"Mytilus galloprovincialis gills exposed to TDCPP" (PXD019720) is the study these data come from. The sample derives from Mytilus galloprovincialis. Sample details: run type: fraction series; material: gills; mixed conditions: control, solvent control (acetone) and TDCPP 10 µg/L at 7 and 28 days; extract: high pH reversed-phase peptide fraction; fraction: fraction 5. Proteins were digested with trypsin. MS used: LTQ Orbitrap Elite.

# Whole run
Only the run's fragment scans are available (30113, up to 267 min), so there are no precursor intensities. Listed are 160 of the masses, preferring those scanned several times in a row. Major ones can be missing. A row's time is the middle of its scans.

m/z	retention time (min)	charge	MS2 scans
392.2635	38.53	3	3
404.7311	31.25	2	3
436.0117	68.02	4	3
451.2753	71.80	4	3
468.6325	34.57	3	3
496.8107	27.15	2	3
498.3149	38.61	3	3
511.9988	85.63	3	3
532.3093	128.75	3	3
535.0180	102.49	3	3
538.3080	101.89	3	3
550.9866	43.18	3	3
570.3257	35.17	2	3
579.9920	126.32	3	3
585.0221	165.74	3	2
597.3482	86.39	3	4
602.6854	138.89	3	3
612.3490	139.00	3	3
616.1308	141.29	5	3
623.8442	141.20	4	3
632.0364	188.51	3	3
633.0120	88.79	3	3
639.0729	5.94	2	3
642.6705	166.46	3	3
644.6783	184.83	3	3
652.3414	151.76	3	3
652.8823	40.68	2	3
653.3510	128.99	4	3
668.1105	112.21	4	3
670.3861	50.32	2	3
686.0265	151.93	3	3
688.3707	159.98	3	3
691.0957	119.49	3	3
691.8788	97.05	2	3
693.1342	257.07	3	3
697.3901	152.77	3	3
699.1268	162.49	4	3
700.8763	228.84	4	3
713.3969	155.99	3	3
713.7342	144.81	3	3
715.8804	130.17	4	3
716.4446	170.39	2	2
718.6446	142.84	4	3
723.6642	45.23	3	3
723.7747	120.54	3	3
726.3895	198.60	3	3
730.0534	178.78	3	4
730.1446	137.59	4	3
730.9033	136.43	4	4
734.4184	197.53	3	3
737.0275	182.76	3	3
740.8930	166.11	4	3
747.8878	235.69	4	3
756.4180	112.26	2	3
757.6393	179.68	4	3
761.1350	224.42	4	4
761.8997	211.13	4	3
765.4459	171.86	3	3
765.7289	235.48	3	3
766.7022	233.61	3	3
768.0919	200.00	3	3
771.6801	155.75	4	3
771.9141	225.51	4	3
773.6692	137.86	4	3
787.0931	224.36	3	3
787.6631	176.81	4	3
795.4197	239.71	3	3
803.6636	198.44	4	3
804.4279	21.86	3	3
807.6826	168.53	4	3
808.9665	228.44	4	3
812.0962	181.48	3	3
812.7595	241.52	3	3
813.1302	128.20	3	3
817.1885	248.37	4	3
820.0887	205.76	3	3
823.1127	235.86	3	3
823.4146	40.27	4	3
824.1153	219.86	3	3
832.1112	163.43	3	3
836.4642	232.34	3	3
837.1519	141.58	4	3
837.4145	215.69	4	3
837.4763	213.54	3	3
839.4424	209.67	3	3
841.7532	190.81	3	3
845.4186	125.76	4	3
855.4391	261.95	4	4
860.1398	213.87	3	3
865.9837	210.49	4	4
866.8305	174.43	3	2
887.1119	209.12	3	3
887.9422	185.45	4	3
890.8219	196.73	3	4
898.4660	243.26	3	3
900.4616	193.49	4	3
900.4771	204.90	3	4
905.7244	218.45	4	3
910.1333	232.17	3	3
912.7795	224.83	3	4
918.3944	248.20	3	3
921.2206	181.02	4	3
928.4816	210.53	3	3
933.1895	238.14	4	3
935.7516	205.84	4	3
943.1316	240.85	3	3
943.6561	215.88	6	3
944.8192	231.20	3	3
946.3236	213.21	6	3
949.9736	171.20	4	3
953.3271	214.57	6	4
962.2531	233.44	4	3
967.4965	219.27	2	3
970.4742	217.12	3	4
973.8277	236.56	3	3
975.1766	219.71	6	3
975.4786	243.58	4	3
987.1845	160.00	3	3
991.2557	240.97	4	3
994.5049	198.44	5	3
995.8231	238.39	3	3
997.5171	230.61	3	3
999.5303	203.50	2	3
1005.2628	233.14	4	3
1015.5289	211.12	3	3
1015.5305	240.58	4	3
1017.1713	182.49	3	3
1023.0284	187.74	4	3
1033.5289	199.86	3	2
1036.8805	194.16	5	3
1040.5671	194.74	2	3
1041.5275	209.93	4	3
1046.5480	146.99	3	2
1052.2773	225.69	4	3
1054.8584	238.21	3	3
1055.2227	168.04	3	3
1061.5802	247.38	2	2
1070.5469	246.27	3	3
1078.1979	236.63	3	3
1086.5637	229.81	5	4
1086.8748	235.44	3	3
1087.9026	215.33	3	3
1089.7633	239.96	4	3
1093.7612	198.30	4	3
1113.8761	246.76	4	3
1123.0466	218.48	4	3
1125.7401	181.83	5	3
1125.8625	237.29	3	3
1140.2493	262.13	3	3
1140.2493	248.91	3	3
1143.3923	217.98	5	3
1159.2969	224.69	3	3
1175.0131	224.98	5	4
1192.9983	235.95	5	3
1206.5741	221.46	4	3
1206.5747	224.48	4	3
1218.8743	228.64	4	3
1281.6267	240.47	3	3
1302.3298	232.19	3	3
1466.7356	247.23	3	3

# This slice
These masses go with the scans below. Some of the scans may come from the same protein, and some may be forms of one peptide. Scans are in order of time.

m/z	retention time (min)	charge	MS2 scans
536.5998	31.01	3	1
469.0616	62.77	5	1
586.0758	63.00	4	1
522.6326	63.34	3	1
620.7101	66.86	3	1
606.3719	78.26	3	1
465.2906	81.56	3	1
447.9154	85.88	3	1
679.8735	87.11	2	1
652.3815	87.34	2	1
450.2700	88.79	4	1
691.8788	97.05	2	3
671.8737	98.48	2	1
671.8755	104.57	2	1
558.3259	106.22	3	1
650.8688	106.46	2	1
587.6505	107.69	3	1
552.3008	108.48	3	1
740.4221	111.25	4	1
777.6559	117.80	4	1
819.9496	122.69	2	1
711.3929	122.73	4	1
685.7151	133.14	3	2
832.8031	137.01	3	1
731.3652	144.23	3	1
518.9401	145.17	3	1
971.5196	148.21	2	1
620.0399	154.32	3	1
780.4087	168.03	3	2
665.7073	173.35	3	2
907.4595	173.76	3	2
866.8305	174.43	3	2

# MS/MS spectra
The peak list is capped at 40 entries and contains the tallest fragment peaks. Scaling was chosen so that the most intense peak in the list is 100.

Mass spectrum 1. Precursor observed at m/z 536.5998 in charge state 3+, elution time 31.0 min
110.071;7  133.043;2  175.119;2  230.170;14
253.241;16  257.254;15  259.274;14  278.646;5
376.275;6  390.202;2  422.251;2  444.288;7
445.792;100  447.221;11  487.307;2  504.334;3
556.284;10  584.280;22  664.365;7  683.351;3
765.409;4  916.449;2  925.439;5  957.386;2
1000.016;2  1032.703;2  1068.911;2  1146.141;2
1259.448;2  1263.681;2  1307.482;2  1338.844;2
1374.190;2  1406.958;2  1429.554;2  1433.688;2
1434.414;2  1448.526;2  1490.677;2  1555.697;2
Peak annotations:
376.275	y1
504.334	y2
664.365	y3
765.409	y4
925.439	y5
390.202	b1
447.221	b2
584.280	b3
683.351	b4
487.307	y2-NH3
556.284	a3
110.071	immonium H
133.043	immonium C(cam)
230.170	cleaved tag
Top hit: (tmt)-C(cam)GHVC(cam)TC(cam)QK(tmt) (prob. 99%)
From: E3 ubiquitin-protein ligase LRSAM1 (MGAL_10B079817, A0A8B6GTB2)

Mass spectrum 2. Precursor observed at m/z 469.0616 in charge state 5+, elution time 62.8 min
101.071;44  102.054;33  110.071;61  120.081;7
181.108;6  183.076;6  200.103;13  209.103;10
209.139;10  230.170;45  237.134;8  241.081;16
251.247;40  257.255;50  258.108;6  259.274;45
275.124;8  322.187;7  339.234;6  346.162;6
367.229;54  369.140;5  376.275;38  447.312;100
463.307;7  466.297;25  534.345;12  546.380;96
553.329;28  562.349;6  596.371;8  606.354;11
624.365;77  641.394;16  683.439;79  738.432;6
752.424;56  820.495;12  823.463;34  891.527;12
Peak annotations:
376.275	y1
447.312	y2
546.380	y3
683.439	y4
820.495	y5
891.527	y6
367.229	b1
466.297	b2
553.329	b3
624.365	b4
752.424	b5
823.463	b6
606.354	b4-H2O
339.234	a1
596.371	a4
181.108	AH-CO internal
200.103	AQ internal
209.103	AH internal
209.139	HV-CO internal
237.134	HV internal
258.108	QE internal
275.124	HH internal
322.187	LAH internal
346.162	AHH internal
101.071	immonium Q
102.054	immonium E
110.071	immonium H
230.170	cleaved tag
Top hit: (tmt)-HVSAQAQEEQLAHHVAK(tmt) (prob. 99%)
From: UDP-N-acetylglucosamine diphosphorylase (MGAL_10B049153, A0A8B6DNN5)

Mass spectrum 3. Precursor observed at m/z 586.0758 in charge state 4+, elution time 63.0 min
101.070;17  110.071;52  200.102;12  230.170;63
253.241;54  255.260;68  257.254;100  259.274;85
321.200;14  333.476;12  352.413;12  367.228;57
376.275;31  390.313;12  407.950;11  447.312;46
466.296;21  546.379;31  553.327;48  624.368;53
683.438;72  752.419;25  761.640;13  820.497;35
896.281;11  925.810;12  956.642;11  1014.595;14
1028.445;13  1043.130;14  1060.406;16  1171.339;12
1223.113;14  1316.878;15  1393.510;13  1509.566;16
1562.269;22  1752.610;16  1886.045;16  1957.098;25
Same neutral mass as scan 2, in a different charge state and at about the same time. The peaks in common include that scan's b3, b4, b5, y1, y2, y3, y4 and y5.
Peak annotations:
376.275	y1
447.312	y2
546.379	y3
683.438	y4
820.497	y5
367.228	b1
466.296	b2
553.327	b3
624.368	b4
752.419	b5
101.070	immonium Q
110.071	immonium H
230.170	cleaved tag
Top hit: (tmt)-HVSAQAQEEQLAHHVAK(tmt) (prob. 99%)
From: UDP-N-acetylglucosamine diphosphorylase (MGAL_10B049153, A0A8B6DNN5)

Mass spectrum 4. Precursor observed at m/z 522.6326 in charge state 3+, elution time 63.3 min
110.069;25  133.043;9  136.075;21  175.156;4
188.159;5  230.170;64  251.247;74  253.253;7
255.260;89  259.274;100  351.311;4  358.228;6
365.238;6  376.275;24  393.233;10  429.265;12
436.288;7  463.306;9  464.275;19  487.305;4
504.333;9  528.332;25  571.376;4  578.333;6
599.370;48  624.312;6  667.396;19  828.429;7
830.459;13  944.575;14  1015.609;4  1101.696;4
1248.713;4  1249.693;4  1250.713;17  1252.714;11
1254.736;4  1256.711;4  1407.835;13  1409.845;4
Peak annotations:
376.275	y1
504.333	y2
667.396	y3
830.459	y4
358.228	b1
429.265	b2
528.332	b3
599.370	b4
487.305	y2-NH3
571.376	a4
136.075	immonium Y
230.170	cleaved tag
Top hit: (tmt)-QAVAHYYQK(tmt) (prob. 99%)
From: DUF1279 domain-containing protein (MGAL_10B036565, A0A8B6FJJ8)

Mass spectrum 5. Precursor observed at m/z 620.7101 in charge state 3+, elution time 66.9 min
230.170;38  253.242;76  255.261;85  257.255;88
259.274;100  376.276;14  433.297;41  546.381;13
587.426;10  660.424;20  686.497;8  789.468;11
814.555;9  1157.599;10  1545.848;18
Peak annotations:
376.276	y1
433.297	y2
546.381	y3
660.424	y4
789.468	y5
587.426	b1
686.497	b2
814.555	b3
1157.599	y8-NH3
230.170	cleaved tag
Top hit: (tmt)-K(tmt)VQEQENLGK(tmt) (prob. 99%)
From: Intraflagellar transport protein 81 (MGAL_10B007580, A0A8B6FSL9)

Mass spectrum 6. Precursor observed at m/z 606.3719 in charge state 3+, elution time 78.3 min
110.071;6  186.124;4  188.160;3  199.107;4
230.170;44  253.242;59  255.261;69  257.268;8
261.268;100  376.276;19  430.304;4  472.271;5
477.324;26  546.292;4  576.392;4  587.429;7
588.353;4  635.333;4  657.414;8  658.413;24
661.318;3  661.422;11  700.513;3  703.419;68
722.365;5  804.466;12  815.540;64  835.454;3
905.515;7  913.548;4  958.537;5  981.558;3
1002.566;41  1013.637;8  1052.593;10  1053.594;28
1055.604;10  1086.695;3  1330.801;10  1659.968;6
Peak annotations:
376.276	y1
477.324	y2
703.419	y4
804.466	y5
905.515	y6
1002.566	y7
587.429	b1
700.513	b2
815.540	b3
1013.637	b5
588.353	y3-H2O
230.170	cleaved tag
Top hit: (tmt)-K(tmt)LDPTTPETK(tmt) (prob. 99%)
From: Elongation factor 1-gamma (MGAL_10B038562, A0A8B6FH66)
Likely interfering peptide: (tmt)-GANYSLK(tmt)/2 at m/z 605.86, with b3 472.271, y3 576.392, b4 635.333, b5 722.365, b6 835.454

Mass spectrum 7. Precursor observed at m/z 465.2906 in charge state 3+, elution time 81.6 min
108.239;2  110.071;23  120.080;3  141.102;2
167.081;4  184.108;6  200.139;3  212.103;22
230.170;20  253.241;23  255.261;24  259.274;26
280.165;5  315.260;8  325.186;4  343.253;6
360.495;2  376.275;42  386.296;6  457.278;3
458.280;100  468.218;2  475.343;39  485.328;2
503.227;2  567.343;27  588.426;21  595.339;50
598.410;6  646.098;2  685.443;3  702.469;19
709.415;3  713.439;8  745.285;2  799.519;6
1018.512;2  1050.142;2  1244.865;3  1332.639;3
Peak annotations:
376.275	y1
475.343	y2
588.426	y3
702.469	y4
799.519	y5
343.253	b1
458.280	b2
595.339	b3
685.443	y4-NH3
315.260	a1
567.343	a3
184.108	PN-CO internal
212.103	PN internal
325.186	PNI internal
110.071	immonium H
230.170	cleaved tag
Top hit: (tmt)-LDHPNIVK(tmt) (prob. 99%)
From: Calcium/calmodulin-dependent protein kinase I (MGAL_10B047598, A0A8B6FF29)

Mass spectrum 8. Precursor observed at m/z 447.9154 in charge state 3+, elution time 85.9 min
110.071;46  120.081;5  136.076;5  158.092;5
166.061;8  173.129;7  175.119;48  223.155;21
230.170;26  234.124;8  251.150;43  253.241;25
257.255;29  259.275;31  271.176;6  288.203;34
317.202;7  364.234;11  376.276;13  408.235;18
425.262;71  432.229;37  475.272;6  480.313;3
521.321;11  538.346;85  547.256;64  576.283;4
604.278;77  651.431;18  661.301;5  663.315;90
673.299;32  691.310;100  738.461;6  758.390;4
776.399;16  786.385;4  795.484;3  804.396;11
Peak annotations:
175.119	y1
288.203	y2
425.262	y3
538.346	y4
651.431	y5
738.461	y6
795.484	y7
317.202	b1
432.229	b2
547.256	b3
604.278	b4
691.310	b5
804.396	b6
158.092	y1-NH3
271.176	y2-NH3
408.235	y3-NH3
521.321	y4-NH3
673.299	b5-H2O
786.385	b6-H2O
576.283	a4
663.315	a5
776.399	a6
223.155	LH-CO internal
251.150	LH internal
364.234	ILH internal
110.071	immonium H
230.170	cleaved tag
Top hit: (tmt)-SDDGSILHLR (prob. 99%)
From: Cystatin-A/B (MGAL_10B028728, A0A8B6BWY3)

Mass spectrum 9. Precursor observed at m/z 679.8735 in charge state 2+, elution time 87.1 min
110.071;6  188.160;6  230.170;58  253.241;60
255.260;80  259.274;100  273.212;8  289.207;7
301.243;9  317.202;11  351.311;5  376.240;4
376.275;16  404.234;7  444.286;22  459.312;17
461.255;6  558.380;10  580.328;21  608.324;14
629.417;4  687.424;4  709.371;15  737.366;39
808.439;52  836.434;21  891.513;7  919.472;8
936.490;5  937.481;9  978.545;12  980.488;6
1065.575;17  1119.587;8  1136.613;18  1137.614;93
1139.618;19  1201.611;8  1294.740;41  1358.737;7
Peak annotations:
376.275	y1
317.202	b1
404.234	b2
461.255	b3
608.324	b4
737.366	b5
836.434	b6
459.312	y2-CH4SO
558.380	y3-CH4SO
687.424	y4-CH4SO
891.513	y6-CH4SO
978.545	y7-CH4SO
919.472	b7-CH4SO
289.207	a1
376.240	a2
580.328	a4
709.371	a5
808.439	a6
1358.737	parent
230.170	cleaved tag
Top hit: (tmt)-SSGFEVM(ox)K(tmt) (prob. 90%)
From: Phenylalanyl-tRNA synthetase beta chain (MGAL_10B012203, A0A8B6DZJ3)

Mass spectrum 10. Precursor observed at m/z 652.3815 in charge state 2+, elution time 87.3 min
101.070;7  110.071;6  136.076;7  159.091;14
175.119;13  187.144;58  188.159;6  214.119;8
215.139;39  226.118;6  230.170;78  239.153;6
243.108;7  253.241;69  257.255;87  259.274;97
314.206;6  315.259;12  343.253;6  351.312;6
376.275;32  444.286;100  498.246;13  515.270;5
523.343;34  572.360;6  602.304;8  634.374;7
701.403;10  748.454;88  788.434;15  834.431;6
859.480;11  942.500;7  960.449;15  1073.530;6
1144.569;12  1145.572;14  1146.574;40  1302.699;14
Peak annotations:
376.275	y1
523.343	y2
748.454	y4
215.139	b2
314.206	b3
634.374	y3-NH3
859.480	y5-NH3
187.144	a2
101.070	immonium Q
230.170	cleaved tag
Top hit: TLVNQPQFK(tmt) (prob. 99%)
From: Elongation factor 1-gamma (MGAL_10B038562, A0A8B6FH66)

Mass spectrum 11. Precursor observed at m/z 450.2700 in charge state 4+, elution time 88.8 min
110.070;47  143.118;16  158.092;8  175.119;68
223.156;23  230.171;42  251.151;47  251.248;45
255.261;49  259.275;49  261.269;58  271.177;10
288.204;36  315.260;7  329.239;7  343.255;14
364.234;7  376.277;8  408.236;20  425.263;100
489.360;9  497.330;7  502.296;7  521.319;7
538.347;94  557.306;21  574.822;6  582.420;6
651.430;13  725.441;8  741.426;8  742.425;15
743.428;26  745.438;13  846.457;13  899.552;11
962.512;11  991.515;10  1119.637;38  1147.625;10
Against scan 8, the neutral mass is about 456.33 Da heavier. Recurring here: that scan's y1, y2, y3, y4 and y5.
Peak annotations:
175.119	y1
288.204	y2
425.263	y3
538.347	y4
651.430	y5
329.239	b1
502.296	b5++
158.092	y1-NH3
271.177	y2-NH3
408.236	y3-NH3
521.319	y4-NH3
223.156	LH-CO internal
251.151	LH internal
364.234	ILH internal
110.070	immonium H
230.171	cleaved tag
Top hit: (tmt)-VK(tmt)SDDGSILHLR (prob. 99%)
From: Cystatin-A/B (MGAL_10B028728, A0A8B6BWY3)

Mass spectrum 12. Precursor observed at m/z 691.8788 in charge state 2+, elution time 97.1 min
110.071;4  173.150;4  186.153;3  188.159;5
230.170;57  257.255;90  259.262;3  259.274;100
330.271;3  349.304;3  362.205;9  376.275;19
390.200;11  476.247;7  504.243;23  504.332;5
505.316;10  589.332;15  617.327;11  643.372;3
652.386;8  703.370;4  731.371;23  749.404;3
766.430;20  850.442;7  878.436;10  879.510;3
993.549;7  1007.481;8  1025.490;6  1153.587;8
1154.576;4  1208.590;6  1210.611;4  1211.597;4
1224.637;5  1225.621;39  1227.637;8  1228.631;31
Peak annotations:
376.275	y1
766.430	y4
879.510	y5
993.549	y6
390.200	b1
504.243	b2
617.327	b3
1007.481	b6
749.404	y4-NH3
362.205	a1
476.247	a2
589.332	a3
230.170	cleaved tag
Top hit: (tmt)-C(cam)NLFQDK(tmt) (prob. 25%)
From: Kinetochore protein NDC80 (MGAL_10B089850, A0A8B6C3A9), if the peptide is right

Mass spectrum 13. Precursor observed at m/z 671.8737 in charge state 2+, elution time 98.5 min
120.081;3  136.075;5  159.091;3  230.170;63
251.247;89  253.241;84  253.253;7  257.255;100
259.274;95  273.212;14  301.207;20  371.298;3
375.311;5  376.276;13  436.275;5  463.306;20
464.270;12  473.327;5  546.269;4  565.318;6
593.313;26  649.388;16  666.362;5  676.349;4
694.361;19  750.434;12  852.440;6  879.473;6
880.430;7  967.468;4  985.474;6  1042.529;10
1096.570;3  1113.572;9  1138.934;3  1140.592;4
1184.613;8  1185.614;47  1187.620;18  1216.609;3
Peak annotations:
376.276	y1
463.306	y2
649.388	y3
750.434	y4
879.473	y5
301.207	b1
464.270	b2
593.313	b3
694.361	b4
967.468	b6
676.349	b4-H2O
273.212	a1
436.275	a2
565.318	a3
666.362	a4
136.075	immonium Y
159.091	immonium W
230.170	cleaved tag
Top hit: (tmt)-AYETWSK(tmt) (prob. 99%)
From: Aldehyde dehydrogenase (NAD+) (MGAL_10B059249, A0A8B6EPI5)

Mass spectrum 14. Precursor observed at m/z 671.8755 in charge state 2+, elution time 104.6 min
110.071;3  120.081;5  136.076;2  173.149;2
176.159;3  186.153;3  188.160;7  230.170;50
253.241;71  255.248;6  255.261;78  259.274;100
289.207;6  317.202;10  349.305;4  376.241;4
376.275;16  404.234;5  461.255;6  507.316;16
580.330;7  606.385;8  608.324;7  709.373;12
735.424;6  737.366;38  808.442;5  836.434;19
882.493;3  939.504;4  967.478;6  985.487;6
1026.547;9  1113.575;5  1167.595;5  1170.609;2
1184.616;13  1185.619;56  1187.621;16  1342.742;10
Relative to scan 9, this peptide measures about 16.00 Da lighter. Recurring here: scan 9's b1, b2, b3, b4, b5, b6 and y1.
Peak annotations:
376.275	y1
507.316	y2
606.385	y3
735.424	y4
882.493	y5
1026.547	y7
317.202	b1
404.234	b2
461.255	b3
608.324	b4
737.366	b5
836.434	b6
967.478	b7
289.207	a1
376.241	a2
580.330	a4
709.373	a5
808.442	a6
1342.742	parent
120.081	immonium F
230.170	cleaved tag
Top hit: (tmt)-SSGFEVMK(tmt) (prob. 99%)
From: Phenylalanyl-tRNA synthetase beta chain (MGAL_10B012203, A0A8B6DZJ3)

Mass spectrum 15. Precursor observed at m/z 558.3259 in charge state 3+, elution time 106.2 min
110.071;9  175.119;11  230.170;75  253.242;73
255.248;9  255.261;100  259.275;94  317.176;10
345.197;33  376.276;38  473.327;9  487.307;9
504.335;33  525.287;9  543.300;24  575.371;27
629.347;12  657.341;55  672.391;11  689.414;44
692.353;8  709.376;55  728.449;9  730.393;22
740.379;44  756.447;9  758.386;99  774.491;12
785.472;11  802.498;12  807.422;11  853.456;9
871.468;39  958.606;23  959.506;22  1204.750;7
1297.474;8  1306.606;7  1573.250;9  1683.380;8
Peak annotations:
376.276	y1
504.335	y2
575.371	y3
689.414	y4
802.498	y5
345.197	b1
543.300	b3
657.341	b4
758.386	b5
871.468	b6
487.307	y2-NH3
672.391	y4-NH3
785.472	y5-NH3
525.287	b3-H2O
740.379	b5-H2O
853.456	b6-H2O
629.347	a4
730.393	a5
230.170	cleaved tag
Top hit: (tmt)-DPTNTLINAQK(tmt) (prob. 99%)
From: Collagen, type VI, alpha (MGAL_10B046108, A0A8B6EL31)

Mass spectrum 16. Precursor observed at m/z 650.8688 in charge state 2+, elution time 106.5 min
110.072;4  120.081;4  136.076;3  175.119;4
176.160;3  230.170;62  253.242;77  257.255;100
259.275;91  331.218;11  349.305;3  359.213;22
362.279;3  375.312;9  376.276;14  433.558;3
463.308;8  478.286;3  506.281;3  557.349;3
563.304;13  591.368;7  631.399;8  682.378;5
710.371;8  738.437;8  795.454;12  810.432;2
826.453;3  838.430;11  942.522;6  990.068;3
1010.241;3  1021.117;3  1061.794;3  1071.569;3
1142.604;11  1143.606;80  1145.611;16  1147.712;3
Peak annotations:
376.276	y1
463.308	y2
591.368	y3
738.437	y4
795.454	y5
942.522	y6
359.213	b1
506.281	b2
563.304	b3
710.371	b4
838.430	b5
331.218	a1
478.286	a2
682.378	a4
810.432	a5
120.081	immonium F
230.170	cleaved tag
Top hit: (tmt)-EFGFQSK(tmt) (prob. 99%)
From: Eukaryotic translation initiation factor 3 subunit E (MGAL_10B018328, A0A8B6E095)

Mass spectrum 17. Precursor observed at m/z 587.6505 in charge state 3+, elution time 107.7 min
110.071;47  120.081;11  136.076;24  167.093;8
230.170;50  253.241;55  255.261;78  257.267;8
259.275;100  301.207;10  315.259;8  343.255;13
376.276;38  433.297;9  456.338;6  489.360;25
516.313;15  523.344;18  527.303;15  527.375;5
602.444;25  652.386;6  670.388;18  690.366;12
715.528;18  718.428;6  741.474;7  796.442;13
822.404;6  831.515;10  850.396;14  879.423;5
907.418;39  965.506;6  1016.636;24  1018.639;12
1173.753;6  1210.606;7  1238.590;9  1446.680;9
Peak annotations:
376.276	y1
523.344	y2
652.386	y3
796.442	y5
965.506	b6
1238.590	b9
1210.606	y9-H2O
516.313	b2-NH3
670.388	b4-NH3
120.081	immonium F
136.076	immonium Y
230.170	cleaved tag
Top hit: (tmt)-RFPGYDGSEFK(tmt) (prob. 90%)
From: Large ribosomal subunit protein uL18 (MGAL_10B016514, A0A8B6GGN9)

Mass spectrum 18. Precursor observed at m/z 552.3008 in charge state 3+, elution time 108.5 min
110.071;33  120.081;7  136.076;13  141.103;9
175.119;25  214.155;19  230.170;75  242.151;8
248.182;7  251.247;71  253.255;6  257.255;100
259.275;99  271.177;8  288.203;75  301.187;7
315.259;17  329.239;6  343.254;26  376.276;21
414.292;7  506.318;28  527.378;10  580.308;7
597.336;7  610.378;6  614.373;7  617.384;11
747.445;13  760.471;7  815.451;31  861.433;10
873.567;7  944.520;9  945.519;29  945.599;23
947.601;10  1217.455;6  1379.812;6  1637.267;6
Peak annotations:
376.276	y1
617.384	y4
861.433	b6-CH4SO
136.076	immonium Y
230.170	cleaved tag
Top hit: (tmt)-GM(ox)YNVDLPSGK(tmt) (prob. 60%)
From: UDP-N-acetylglucosamine diphosphorylase (MGAL_10B049153, A0A8B6DNN5), if the peptide is right

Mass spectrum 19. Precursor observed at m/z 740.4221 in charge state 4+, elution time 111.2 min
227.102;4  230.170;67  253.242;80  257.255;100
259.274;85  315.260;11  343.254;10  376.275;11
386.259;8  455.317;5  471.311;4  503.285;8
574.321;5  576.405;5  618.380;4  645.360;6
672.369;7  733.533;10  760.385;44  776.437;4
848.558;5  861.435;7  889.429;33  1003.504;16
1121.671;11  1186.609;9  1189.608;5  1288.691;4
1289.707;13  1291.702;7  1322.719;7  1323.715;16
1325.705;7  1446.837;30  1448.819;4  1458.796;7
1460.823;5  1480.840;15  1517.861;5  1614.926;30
Peak annotations:
376.275	y1
733.533	y2
848.558	y3
1121.671	y5
1446.837	y8
1517.861	y9
1614.926	y10
343.254	b1
503.285	b2
574.321	b3
645.360	b4
760.385	b5
889.429	b6
672.369	b8++
1291.702	b17++
315.260	a1
861.435	a6
230.170	cleaved tag
Top hit: (tmt)-LC(cam)AADEPK(tmt)PAPEVC(cam)IDK(tmt)K(tmt) picked at isotope +1 (prob. 99%)
From: Collagen, type VI, alpha (MGAL_10B046108, A0A8B6EL31)

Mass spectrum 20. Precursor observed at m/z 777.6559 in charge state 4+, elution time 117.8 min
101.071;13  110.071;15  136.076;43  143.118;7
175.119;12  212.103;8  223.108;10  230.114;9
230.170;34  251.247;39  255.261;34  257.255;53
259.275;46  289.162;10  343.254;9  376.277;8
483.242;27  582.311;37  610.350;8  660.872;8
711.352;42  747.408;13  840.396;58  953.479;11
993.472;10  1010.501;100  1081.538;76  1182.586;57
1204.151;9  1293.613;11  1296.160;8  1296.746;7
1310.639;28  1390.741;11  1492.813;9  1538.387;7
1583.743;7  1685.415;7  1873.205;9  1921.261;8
Peak annotations:
175.119	y1
289.162	y2
483.242	y4
582.311	y5
711.352	y6
840.396	y7
953.479	y8
1010.501	y9
1081.538	y10
1182.586	y11
1310.639	y12
343.254	b1
747.408	b5
610.350	b7++
660.872	b8++
993.472	y9-NH3
1293.613	y12-NH3
212.103	QT-H2O internal
230.114	QT internal
101.071	immonium Q
110.071	immonium H
136.076	immonium Y
230.170	cleaved tag
Top hit: (tmt)-ITSTDK(tmt)DTLNSYQTAGLEEVGHNR (prob. 99%)
From: UDP-N-acetylglucosamine diphosphorylase (MGAL_10B049153, A0A8B6DNN5)

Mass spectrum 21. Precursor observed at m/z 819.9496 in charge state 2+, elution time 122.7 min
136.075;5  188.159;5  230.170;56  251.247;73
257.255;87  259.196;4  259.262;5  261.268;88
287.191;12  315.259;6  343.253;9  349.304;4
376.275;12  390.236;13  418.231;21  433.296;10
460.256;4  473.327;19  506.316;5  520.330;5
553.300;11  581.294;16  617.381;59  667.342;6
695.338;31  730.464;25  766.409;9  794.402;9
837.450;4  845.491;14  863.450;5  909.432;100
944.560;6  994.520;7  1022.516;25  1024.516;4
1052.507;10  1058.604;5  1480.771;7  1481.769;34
Peak annotations:
376.275	y1
433.296	y2
520.330	y3
617.381	y4
730.464	y5
845.491	y6
944.560	y7
1058.604	y8
287.191	b1
418.231	b2
581.294	b3
695.338	b4
794.402	b5
909.432	b6
1022.516	b7
259.196	a1
390.236	a2
553.300	a3
667.342	a4
766.409	a5
994.520	a7
136.075	immonium Y
230.170	cleaved tag
Top hit: (tmt)-GMYNVDLPSGK(tmt) (prob. 99%)
From: UDP-N-acetylglucosamine diphosphorylase (MGAL_10B049153, A0A8B6DNN5)

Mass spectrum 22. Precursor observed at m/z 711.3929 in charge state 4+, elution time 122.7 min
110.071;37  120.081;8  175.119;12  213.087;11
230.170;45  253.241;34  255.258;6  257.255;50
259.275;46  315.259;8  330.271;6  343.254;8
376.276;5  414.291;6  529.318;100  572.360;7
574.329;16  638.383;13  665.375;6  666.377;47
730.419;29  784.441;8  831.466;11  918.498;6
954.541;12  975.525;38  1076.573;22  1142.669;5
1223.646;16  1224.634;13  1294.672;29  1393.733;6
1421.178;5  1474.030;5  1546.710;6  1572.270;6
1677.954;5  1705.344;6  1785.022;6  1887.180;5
Peak annotations:
175.119	y1
574.329	y5
730.419	y7
831.466	y8
918.498	y9
975.525	y10
1076.573	y11
1223.646	y12
1294.672	y13
1393.733	y14
343.254	b1
414.291	b2
529.318	b3
666.377	b4
315.259	a1
638.383	a4
213.087	PD internal
572.360	VDK(tmt) internal
784.441	PDVDK(tmt) internal
110.071	immonium H
120.081	immonium F
230.170	cleaved tag
Top hit: (tmt)-LADHPDVDK(tmt)VAFTGSTGVGQTLR (prob. 99%)
From: Aldehyde dehydrogenase (NAD+) (MGAL_10B059249, A0A8B6EPI5)

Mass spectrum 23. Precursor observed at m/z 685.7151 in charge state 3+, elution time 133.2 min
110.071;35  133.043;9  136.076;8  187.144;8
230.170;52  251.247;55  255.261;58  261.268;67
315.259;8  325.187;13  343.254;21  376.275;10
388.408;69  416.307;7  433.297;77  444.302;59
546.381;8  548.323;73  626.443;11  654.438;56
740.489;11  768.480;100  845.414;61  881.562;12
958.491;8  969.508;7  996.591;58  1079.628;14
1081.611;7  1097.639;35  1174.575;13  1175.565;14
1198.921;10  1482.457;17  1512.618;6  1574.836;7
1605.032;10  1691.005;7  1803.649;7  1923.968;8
Peak annotations:
376.275	y1
433.297	y2
548.323	y3
845.414	y5
958.491	y6
1174.575	y8
343.254	b1
444.302	b2
654.438	b4
768.480	b5
881.562	b6
996.591	b7
1097.639	b8
1079.628	b8-H2O
315.259	a1
416.307	a2
626.443	a4
740.489	a5
325.187	PLN internal
110.071	immonium H
133.043	immonium C(cam)
230.170	cleaved tag
Top hit: (tmt)-LTPLNIDTIC(cam)HDGK(tmt) (prob. 99%)
From: Hsp90 chaperone protein kinase-targeting subunit (MGAL_10B003765, A0A8B6E8R1)

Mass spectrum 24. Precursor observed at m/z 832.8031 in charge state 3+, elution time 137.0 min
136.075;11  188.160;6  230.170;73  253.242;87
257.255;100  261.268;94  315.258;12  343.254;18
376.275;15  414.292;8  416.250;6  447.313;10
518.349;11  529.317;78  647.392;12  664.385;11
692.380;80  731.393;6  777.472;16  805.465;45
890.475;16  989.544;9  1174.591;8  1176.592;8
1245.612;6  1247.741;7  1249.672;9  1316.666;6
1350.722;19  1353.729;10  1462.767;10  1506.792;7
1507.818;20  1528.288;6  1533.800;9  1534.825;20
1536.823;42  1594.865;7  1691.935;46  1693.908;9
Peak annotations:
376.275	y1
447.313	y2
518.349	y3
647.392	y4
890.475	y6
1247.741	y7
1691.935	y11
343.254	b1
414.292	b2
529.317	b3
692.380	b4
805.465	b5
989.544	b7
1249.672	b9
315.258	a1
664.385	a4
777.472	a5
136.075	immonium Y
230.170	cleaved tag
Top hit: (tmt)-LADYIPSPYK(tmt)NEEAAK(tmt) (prob. 99%)
From: Cytochrome c domain-containing protein (MGAL_10B032377, A0A8B6FTB7)

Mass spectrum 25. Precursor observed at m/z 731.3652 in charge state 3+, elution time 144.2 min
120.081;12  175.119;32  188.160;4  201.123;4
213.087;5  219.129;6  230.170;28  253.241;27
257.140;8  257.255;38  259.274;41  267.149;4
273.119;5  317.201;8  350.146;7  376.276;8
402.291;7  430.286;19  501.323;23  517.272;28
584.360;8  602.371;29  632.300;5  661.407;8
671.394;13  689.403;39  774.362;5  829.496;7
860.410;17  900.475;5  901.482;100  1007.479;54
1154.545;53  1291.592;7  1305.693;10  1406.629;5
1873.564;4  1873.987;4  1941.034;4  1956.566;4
Peak annotations:
175.119	y1
517.272	y4
632.300	y5
860.410	y7
1007.479	y8
1154.545	y9
1406.629	y11
317.201	b1
430.286	b2
501.323	b3
602.371	b4
689.403	b5
901.482	b7
273.119	y2-NH3
584.360	b4-H2O
671.394	b5-H2O
402.291	a2
661.407	a5
213.087	PD internal
350.146	PDH internal
120.081	immonium F
230.170	cleaved tag
Top hit: (tmt)-SIATSPDHFFEVDNLDR (prob. 99%)
From: Collagen, type VI, alpha (MGAL_10B046108, A0A8B6EL31)

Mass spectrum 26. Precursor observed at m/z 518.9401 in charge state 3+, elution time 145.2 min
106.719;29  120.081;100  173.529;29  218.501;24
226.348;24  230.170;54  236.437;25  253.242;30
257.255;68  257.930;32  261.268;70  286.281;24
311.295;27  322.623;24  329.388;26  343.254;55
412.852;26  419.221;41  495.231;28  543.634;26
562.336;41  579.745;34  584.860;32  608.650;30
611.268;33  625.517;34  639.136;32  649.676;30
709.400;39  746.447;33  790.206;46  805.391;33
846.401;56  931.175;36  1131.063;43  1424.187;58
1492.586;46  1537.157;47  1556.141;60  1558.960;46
Peak annotations:
562.336	y3
709.400	y4
343.254	b1
846.401	b5
120.081	immonium F
230.170	cleaved tag
Top hit: (tmt)-LPC(cam)MDFEGK(tmt) (prob. 90%)
From: UDP-N-acetylglucosamine diphosphorylase (MGAL_10B049153, A0A8B6DNN5)

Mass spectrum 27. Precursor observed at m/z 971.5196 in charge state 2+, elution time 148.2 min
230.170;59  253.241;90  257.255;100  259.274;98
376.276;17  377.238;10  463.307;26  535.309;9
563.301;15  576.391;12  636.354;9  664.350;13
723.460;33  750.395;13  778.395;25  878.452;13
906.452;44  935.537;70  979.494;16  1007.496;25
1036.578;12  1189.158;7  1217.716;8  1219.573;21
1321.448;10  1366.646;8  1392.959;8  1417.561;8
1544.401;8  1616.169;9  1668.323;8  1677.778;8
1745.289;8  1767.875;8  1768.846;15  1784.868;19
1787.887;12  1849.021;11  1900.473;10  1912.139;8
Peak annotations:
376.276	y1
463.307	y2
576.391	y3
723.460	y4
935.537	y6
1036.578	y7
377.238	b1
563.301	b3
664.350	b4
778.395	b5
906.452	b6
1007.496	b7
1219.573	b9
1366.646	b10
535.309	a3
636.354	a4
750.395	a5
878.452	a6
230.170	cleaved tag
Top hit: (tmt)-FGETNQTPDFLSK(tmt) (prob. 99%)
From: Elongation factor 1-gamma (MGAL_10B038562, A0A8B6FH66)

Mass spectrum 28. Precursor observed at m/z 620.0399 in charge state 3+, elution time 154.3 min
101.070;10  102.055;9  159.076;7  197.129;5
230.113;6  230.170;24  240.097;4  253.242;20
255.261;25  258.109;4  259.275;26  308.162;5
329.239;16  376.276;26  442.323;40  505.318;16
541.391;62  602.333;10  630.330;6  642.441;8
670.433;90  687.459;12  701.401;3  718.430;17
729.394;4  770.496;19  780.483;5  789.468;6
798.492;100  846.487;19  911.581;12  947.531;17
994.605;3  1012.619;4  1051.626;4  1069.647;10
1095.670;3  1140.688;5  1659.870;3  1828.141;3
Peak annotations:
376.276	y1
505.318	y2
718.430	y4
789.468	y5
846.487	y6
947.531	y7
329.239	b1
442.323	b2
541.391	b3
670.433	b4
798.492	b5
911.581	b6
1012.619	b7
1069.647	b8
1140.688	b9
602.333	y3-NH3
701.401	y4-NH3
780.483	b5-H2O
994.605	b7-H2O
1051.626	b8-H2O
642.441	a4
770.496	a5
159.076	TG internal
230.113	TGA internal
240.097	EQ-H2O internal
258.109	EQ internal
101.070	immonium Q
102.055	immonium E
230.170	cleaved tag
Top hit: (tmt)-VLVEQLTGAVNEK(tmt) (prob. 99%)
From: Cystatin-A/B (MGAL_10B028728, A0A8B6BWY3)

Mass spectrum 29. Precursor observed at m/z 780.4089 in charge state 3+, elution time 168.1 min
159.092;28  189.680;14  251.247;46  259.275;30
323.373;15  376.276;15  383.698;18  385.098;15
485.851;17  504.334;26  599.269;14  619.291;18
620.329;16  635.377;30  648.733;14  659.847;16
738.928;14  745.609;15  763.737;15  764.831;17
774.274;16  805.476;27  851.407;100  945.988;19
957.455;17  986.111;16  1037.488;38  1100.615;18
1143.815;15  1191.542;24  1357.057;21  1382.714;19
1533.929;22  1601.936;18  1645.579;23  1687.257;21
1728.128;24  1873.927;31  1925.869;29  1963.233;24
Peak annotations:
376.276	y1
504.334	y3
635.377	y4
805.476	y6
851.407	b6
1037.488	b7
159.092	immonium W
Top hit: (tmt)-GDTNYAWPTAEVAVMGAK(tmt) (prob. 90%)
From: Propionyl-CoA carboxylase beta chain, mitochondrial (MGAL_10B075948, A0A8B6EPF5)

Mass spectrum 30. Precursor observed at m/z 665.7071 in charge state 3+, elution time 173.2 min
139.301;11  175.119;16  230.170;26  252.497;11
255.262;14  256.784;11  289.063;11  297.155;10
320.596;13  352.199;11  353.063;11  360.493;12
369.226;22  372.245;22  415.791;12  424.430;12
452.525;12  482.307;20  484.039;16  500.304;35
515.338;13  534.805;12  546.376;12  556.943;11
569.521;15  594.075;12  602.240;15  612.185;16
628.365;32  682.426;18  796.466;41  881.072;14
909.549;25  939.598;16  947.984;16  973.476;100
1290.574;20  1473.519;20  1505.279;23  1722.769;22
Peak annotations:
175.119	y1
369.226	y3
482.307	y4
682.426	y6
796.466	y7
909.549	y8
372.245	b2
500.304	b3
628.365	b4
973.476	b7
352.199	y3-NH3
230.170	cleaved tag
Top hit: (tmt)-AAQQTDEILNSILPPR (prob. 99%)
From: Dynein light intermediate chain, axonemal (MGAL_10B056931, A0A8B6HSL7)

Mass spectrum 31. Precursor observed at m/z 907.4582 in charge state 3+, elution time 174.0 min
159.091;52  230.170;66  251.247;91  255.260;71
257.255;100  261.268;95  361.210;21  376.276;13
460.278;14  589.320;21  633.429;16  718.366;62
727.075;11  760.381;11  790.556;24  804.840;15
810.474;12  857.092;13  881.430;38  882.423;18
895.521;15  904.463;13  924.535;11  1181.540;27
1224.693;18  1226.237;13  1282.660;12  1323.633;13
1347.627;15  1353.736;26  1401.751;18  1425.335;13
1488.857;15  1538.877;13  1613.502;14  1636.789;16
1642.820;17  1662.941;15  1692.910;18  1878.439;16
Peak annotations:
376.276	y1
790.556	y3
1224.693	y7
1353.736	y8
361.210	b1
460.278	b2
589.320	b3
718.366	b4
881.430	b5
1181.540	b7
159.091	immonium W
230.170	cleaved tag
Top hit: (tmt)-MVEEYWNWEGDFDGK(tmt)K(tmt) (prob. 99%)
From: Elongation factor 1-gamma (MGAL_10B038562, A0A8B6FH66)

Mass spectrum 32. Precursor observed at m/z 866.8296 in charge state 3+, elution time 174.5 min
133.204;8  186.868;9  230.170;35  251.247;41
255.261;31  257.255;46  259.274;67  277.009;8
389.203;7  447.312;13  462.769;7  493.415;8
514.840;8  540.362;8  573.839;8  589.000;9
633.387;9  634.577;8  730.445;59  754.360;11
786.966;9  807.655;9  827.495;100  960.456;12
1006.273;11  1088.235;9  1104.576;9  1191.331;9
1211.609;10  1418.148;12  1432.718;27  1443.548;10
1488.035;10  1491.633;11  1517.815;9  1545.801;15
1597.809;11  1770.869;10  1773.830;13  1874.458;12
Peak annotations:
447.312	y2
633.387	y3
730.445	y4
827.495	y5
960.456	b7
1432.718	b9
1545.801	b10
1517.815	a10
230.170	cleaved tag
Top hit: (tmt)-QDDGSEVK(tmt)DIILPPWAK(tmt) (prob. 90%)
From: BEACH domain-containing protein (MGAL_10B025044, A0A8B6EES1)

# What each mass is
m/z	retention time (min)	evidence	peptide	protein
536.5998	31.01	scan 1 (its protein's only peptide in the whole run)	(tmt)-C(cam)GHVC(cam)TC(cam)QK(tmt)	E3 ubiquitin-protein ligase LRSAM1 (A0A8B6GTB2) (rests on one peptide)
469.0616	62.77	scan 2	(tmt)-HVSAQAQEEQLAHHVAK(tmt)	UDP-N-acetylglucosamine diphosphorylase (A0A8B6DNN5)
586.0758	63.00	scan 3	(tmt)-HVSAQAQEEQLAHHVAK(tmt)	UDP-N-acetylglucosamine diphosphorylase (A0A8B6DNN5)
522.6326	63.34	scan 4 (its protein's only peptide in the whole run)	(tmt)-QAVAHYYQK(tmt)	DUF1279 domain-containing protein (A0A8B6FJJ8) (rests on one peptide)
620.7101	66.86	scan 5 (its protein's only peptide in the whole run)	(tmt)-K(tmt)VQEQENLGK(tmt)	Intraflagellar transport protein 81 (A0A8B6FSL9) (rests on one peptide)
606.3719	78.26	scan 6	(tmt)-K(tmt)LDPTTPETK(tmt)	Elongation factor 1-gamma (A0A8B6FH66)
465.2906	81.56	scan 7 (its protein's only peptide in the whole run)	(tmt)-LDHPNIVK(tmt)	Calcium/calmodulin-dependent protein kinase I (A0A8B6FF29) (rests on one peptide)
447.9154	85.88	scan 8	(tmt)-SDDGSILHLR	Cystatin-A/B (A0A8B6BWY3)
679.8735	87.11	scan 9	(tmt)-SSGFEVM(ox)K(tmt)	Phenylalanyl-tRNA synthetase beta chain (A0A8B6DZJ3)
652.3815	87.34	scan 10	TLVNQPQFK(tmt)	Elongation factor 1-gamma (A0A8B6FH66)
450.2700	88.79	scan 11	(tmt)-VK(tmt)SDDGSILHLR	Cystatin-A/B (A0A8B6BWY3)
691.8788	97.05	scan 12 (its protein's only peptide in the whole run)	(tmt)-C(cam)NLFQDK(tmt) (only a guess)	Kinetochore protein NDC80 (A0A8B6C3A9), if the peptide is right (rests on one peptide)
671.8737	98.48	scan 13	(tmt)-AYETWSK(tmt)	Aldehyde dehydrogenase (NAD+) (A0A8B6EPI5)
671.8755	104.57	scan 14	(tmt)-SSGFEVMK(tmt)	Phenylalanyl-tRNA synthetase beta chain (A0A8B6DZJ3)
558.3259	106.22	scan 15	(tmt)-DPTNTLINAQK(tmt)	Collagen, type VI, alpha (A0A8B6EL31)
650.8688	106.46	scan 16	(tmt)-EFGFQSK(tmt)	Eukaryotic translation initiation factor 3 subunit E (A0A8B6E095)
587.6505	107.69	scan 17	(tmt)-RFPGYDGSEFK(tmt)	Large ribosomal subunit protein uL18 (A0A8B6GGN9)
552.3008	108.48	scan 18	(tmt)-GM(ox)YNVDLPSGK(tmt) (uncertain)	UDP-N-acetylglucosamine diphosphorylase (A0A8B6DNN5), if the peptide is right
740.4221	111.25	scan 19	(tmt)-LC(cam)AADEPK(tmt)PAPEVC(cam)IDK(tmt)K(tmt) picked at isotope +1	Collagen, type VI, alpha (A0A8B6EL31)
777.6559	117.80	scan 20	(tmt)-ITSTDK(tmt)DTLNSYQTAGLEEVGHNR	UDP-N-acetylglucosamine diphosphorylase (A0A8B6DNN5)
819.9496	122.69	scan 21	(tmt)-GMYNVDLPSGK(tmt)	UDP-N-acetylglucosamine diphosphorylase (A0A8B6DNN5)
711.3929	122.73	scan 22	(tmt)-LADHPDVDK(tmt)VAFTGSTGVGQTLR	Aldehyde dehydrogenase (NAD+) (A0A8B6EPI5)
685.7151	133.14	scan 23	(tmt)-LTPLNIDTIC(cam)HDGK(tmt)	Hsp90 chaperone protein kinase-targeting subunit (A0A8B6E8R1)
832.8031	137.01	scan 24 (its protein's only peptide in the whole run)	(tmt)-LADYIPSPYK(tmt)NEEAAK(tmt)	Cytochrome c domain-containing protein (A0A8B6FTB7) (rests on one peptide)
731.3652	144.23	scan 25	(tmt)-SIATSPDHFFEVDNLDR	Collagen, type VI, alpha (A0A8B6EL31)
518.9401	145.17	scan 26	(tmt)-LPC(cam)MDFEGK(tmt)	UDP-N-acetylglucosamine diphosphorylase (A0A8B6DNN5)
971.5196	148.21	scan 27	(tmt)-FGETNQTPDFLSK(tmt)	Elongation factor 1-gamma (A0A8B6FH66)
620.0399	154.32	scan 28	(tmt)-VLVEQLTGAVNEK(tmt)	Cystatin-A/B (A0A8B6BWY3)
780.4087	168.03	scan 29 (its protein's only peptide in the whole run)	(tmt)-GDTNYAWPTAEVAVMGAK(tmt)	Propionyl-CoA carboxylase beta chain, mitochondrial (A0A8B6EPF5) (rests on one peptide)
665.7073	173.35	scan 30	(tmt)-AAQQTDEILNSILPPR	Dynein light intermediate chain, axonemal (A0A8B6HSL7)
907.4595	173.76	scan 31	(tmt)-MVEEYWNWEGDFDGK(tmt)K(tmt)	Elongation factor 1-gamma (A0A8B6FH66)
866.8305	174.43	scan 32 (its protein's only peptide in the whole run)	(tmt)-QDDGSEVK(tmt)DIILPPWAK(tmt)	BEACH domain-containing protein (A0A8B6EES1) (rests on one peptide)

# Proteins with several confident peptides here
- Scans 2, 3, 20, 21 and 26: 4 peptides of UDP-N-acetylglucosamine diphosphorylase (MGAL_10B049153, A0A8B6DNN5). These scans cover residues 78-101, 122-132, 198-206 and 349-365 of its 519 residues. Scan 18 may belong here too.
- Scans 6, 10, 27 and 31: 4 peptides of Elongation factor 1-gamma (MGAL_10B038562, A0A8B6FH66). These scans cover residues 36-48, 189-197, 388-397 and 399-414 of its 422 residues.
- Scans 8, 11 and 28: 3 peptides of Cystatin-A/B (MGAL_10B028728, A0A8B6BWY3). These scans cover residues 18-30 and 57-68 of its 98 residues.
- Scans 13 and 22: 2 peptides of Aldehyde dehydrogenase (NAD+) (MGAL_10B059249, A0A8B6EPI5). These scans cover residues 93-99 and 242-264 of its 825 residues.
- Scans 15, 19 and 25: 3 peptides of Collagen, type VI, alpha (MGAL_10B046108, A0A8B6EL31). These scans cover residues 398-414, 630-647 and 764-774 of its 913 residues.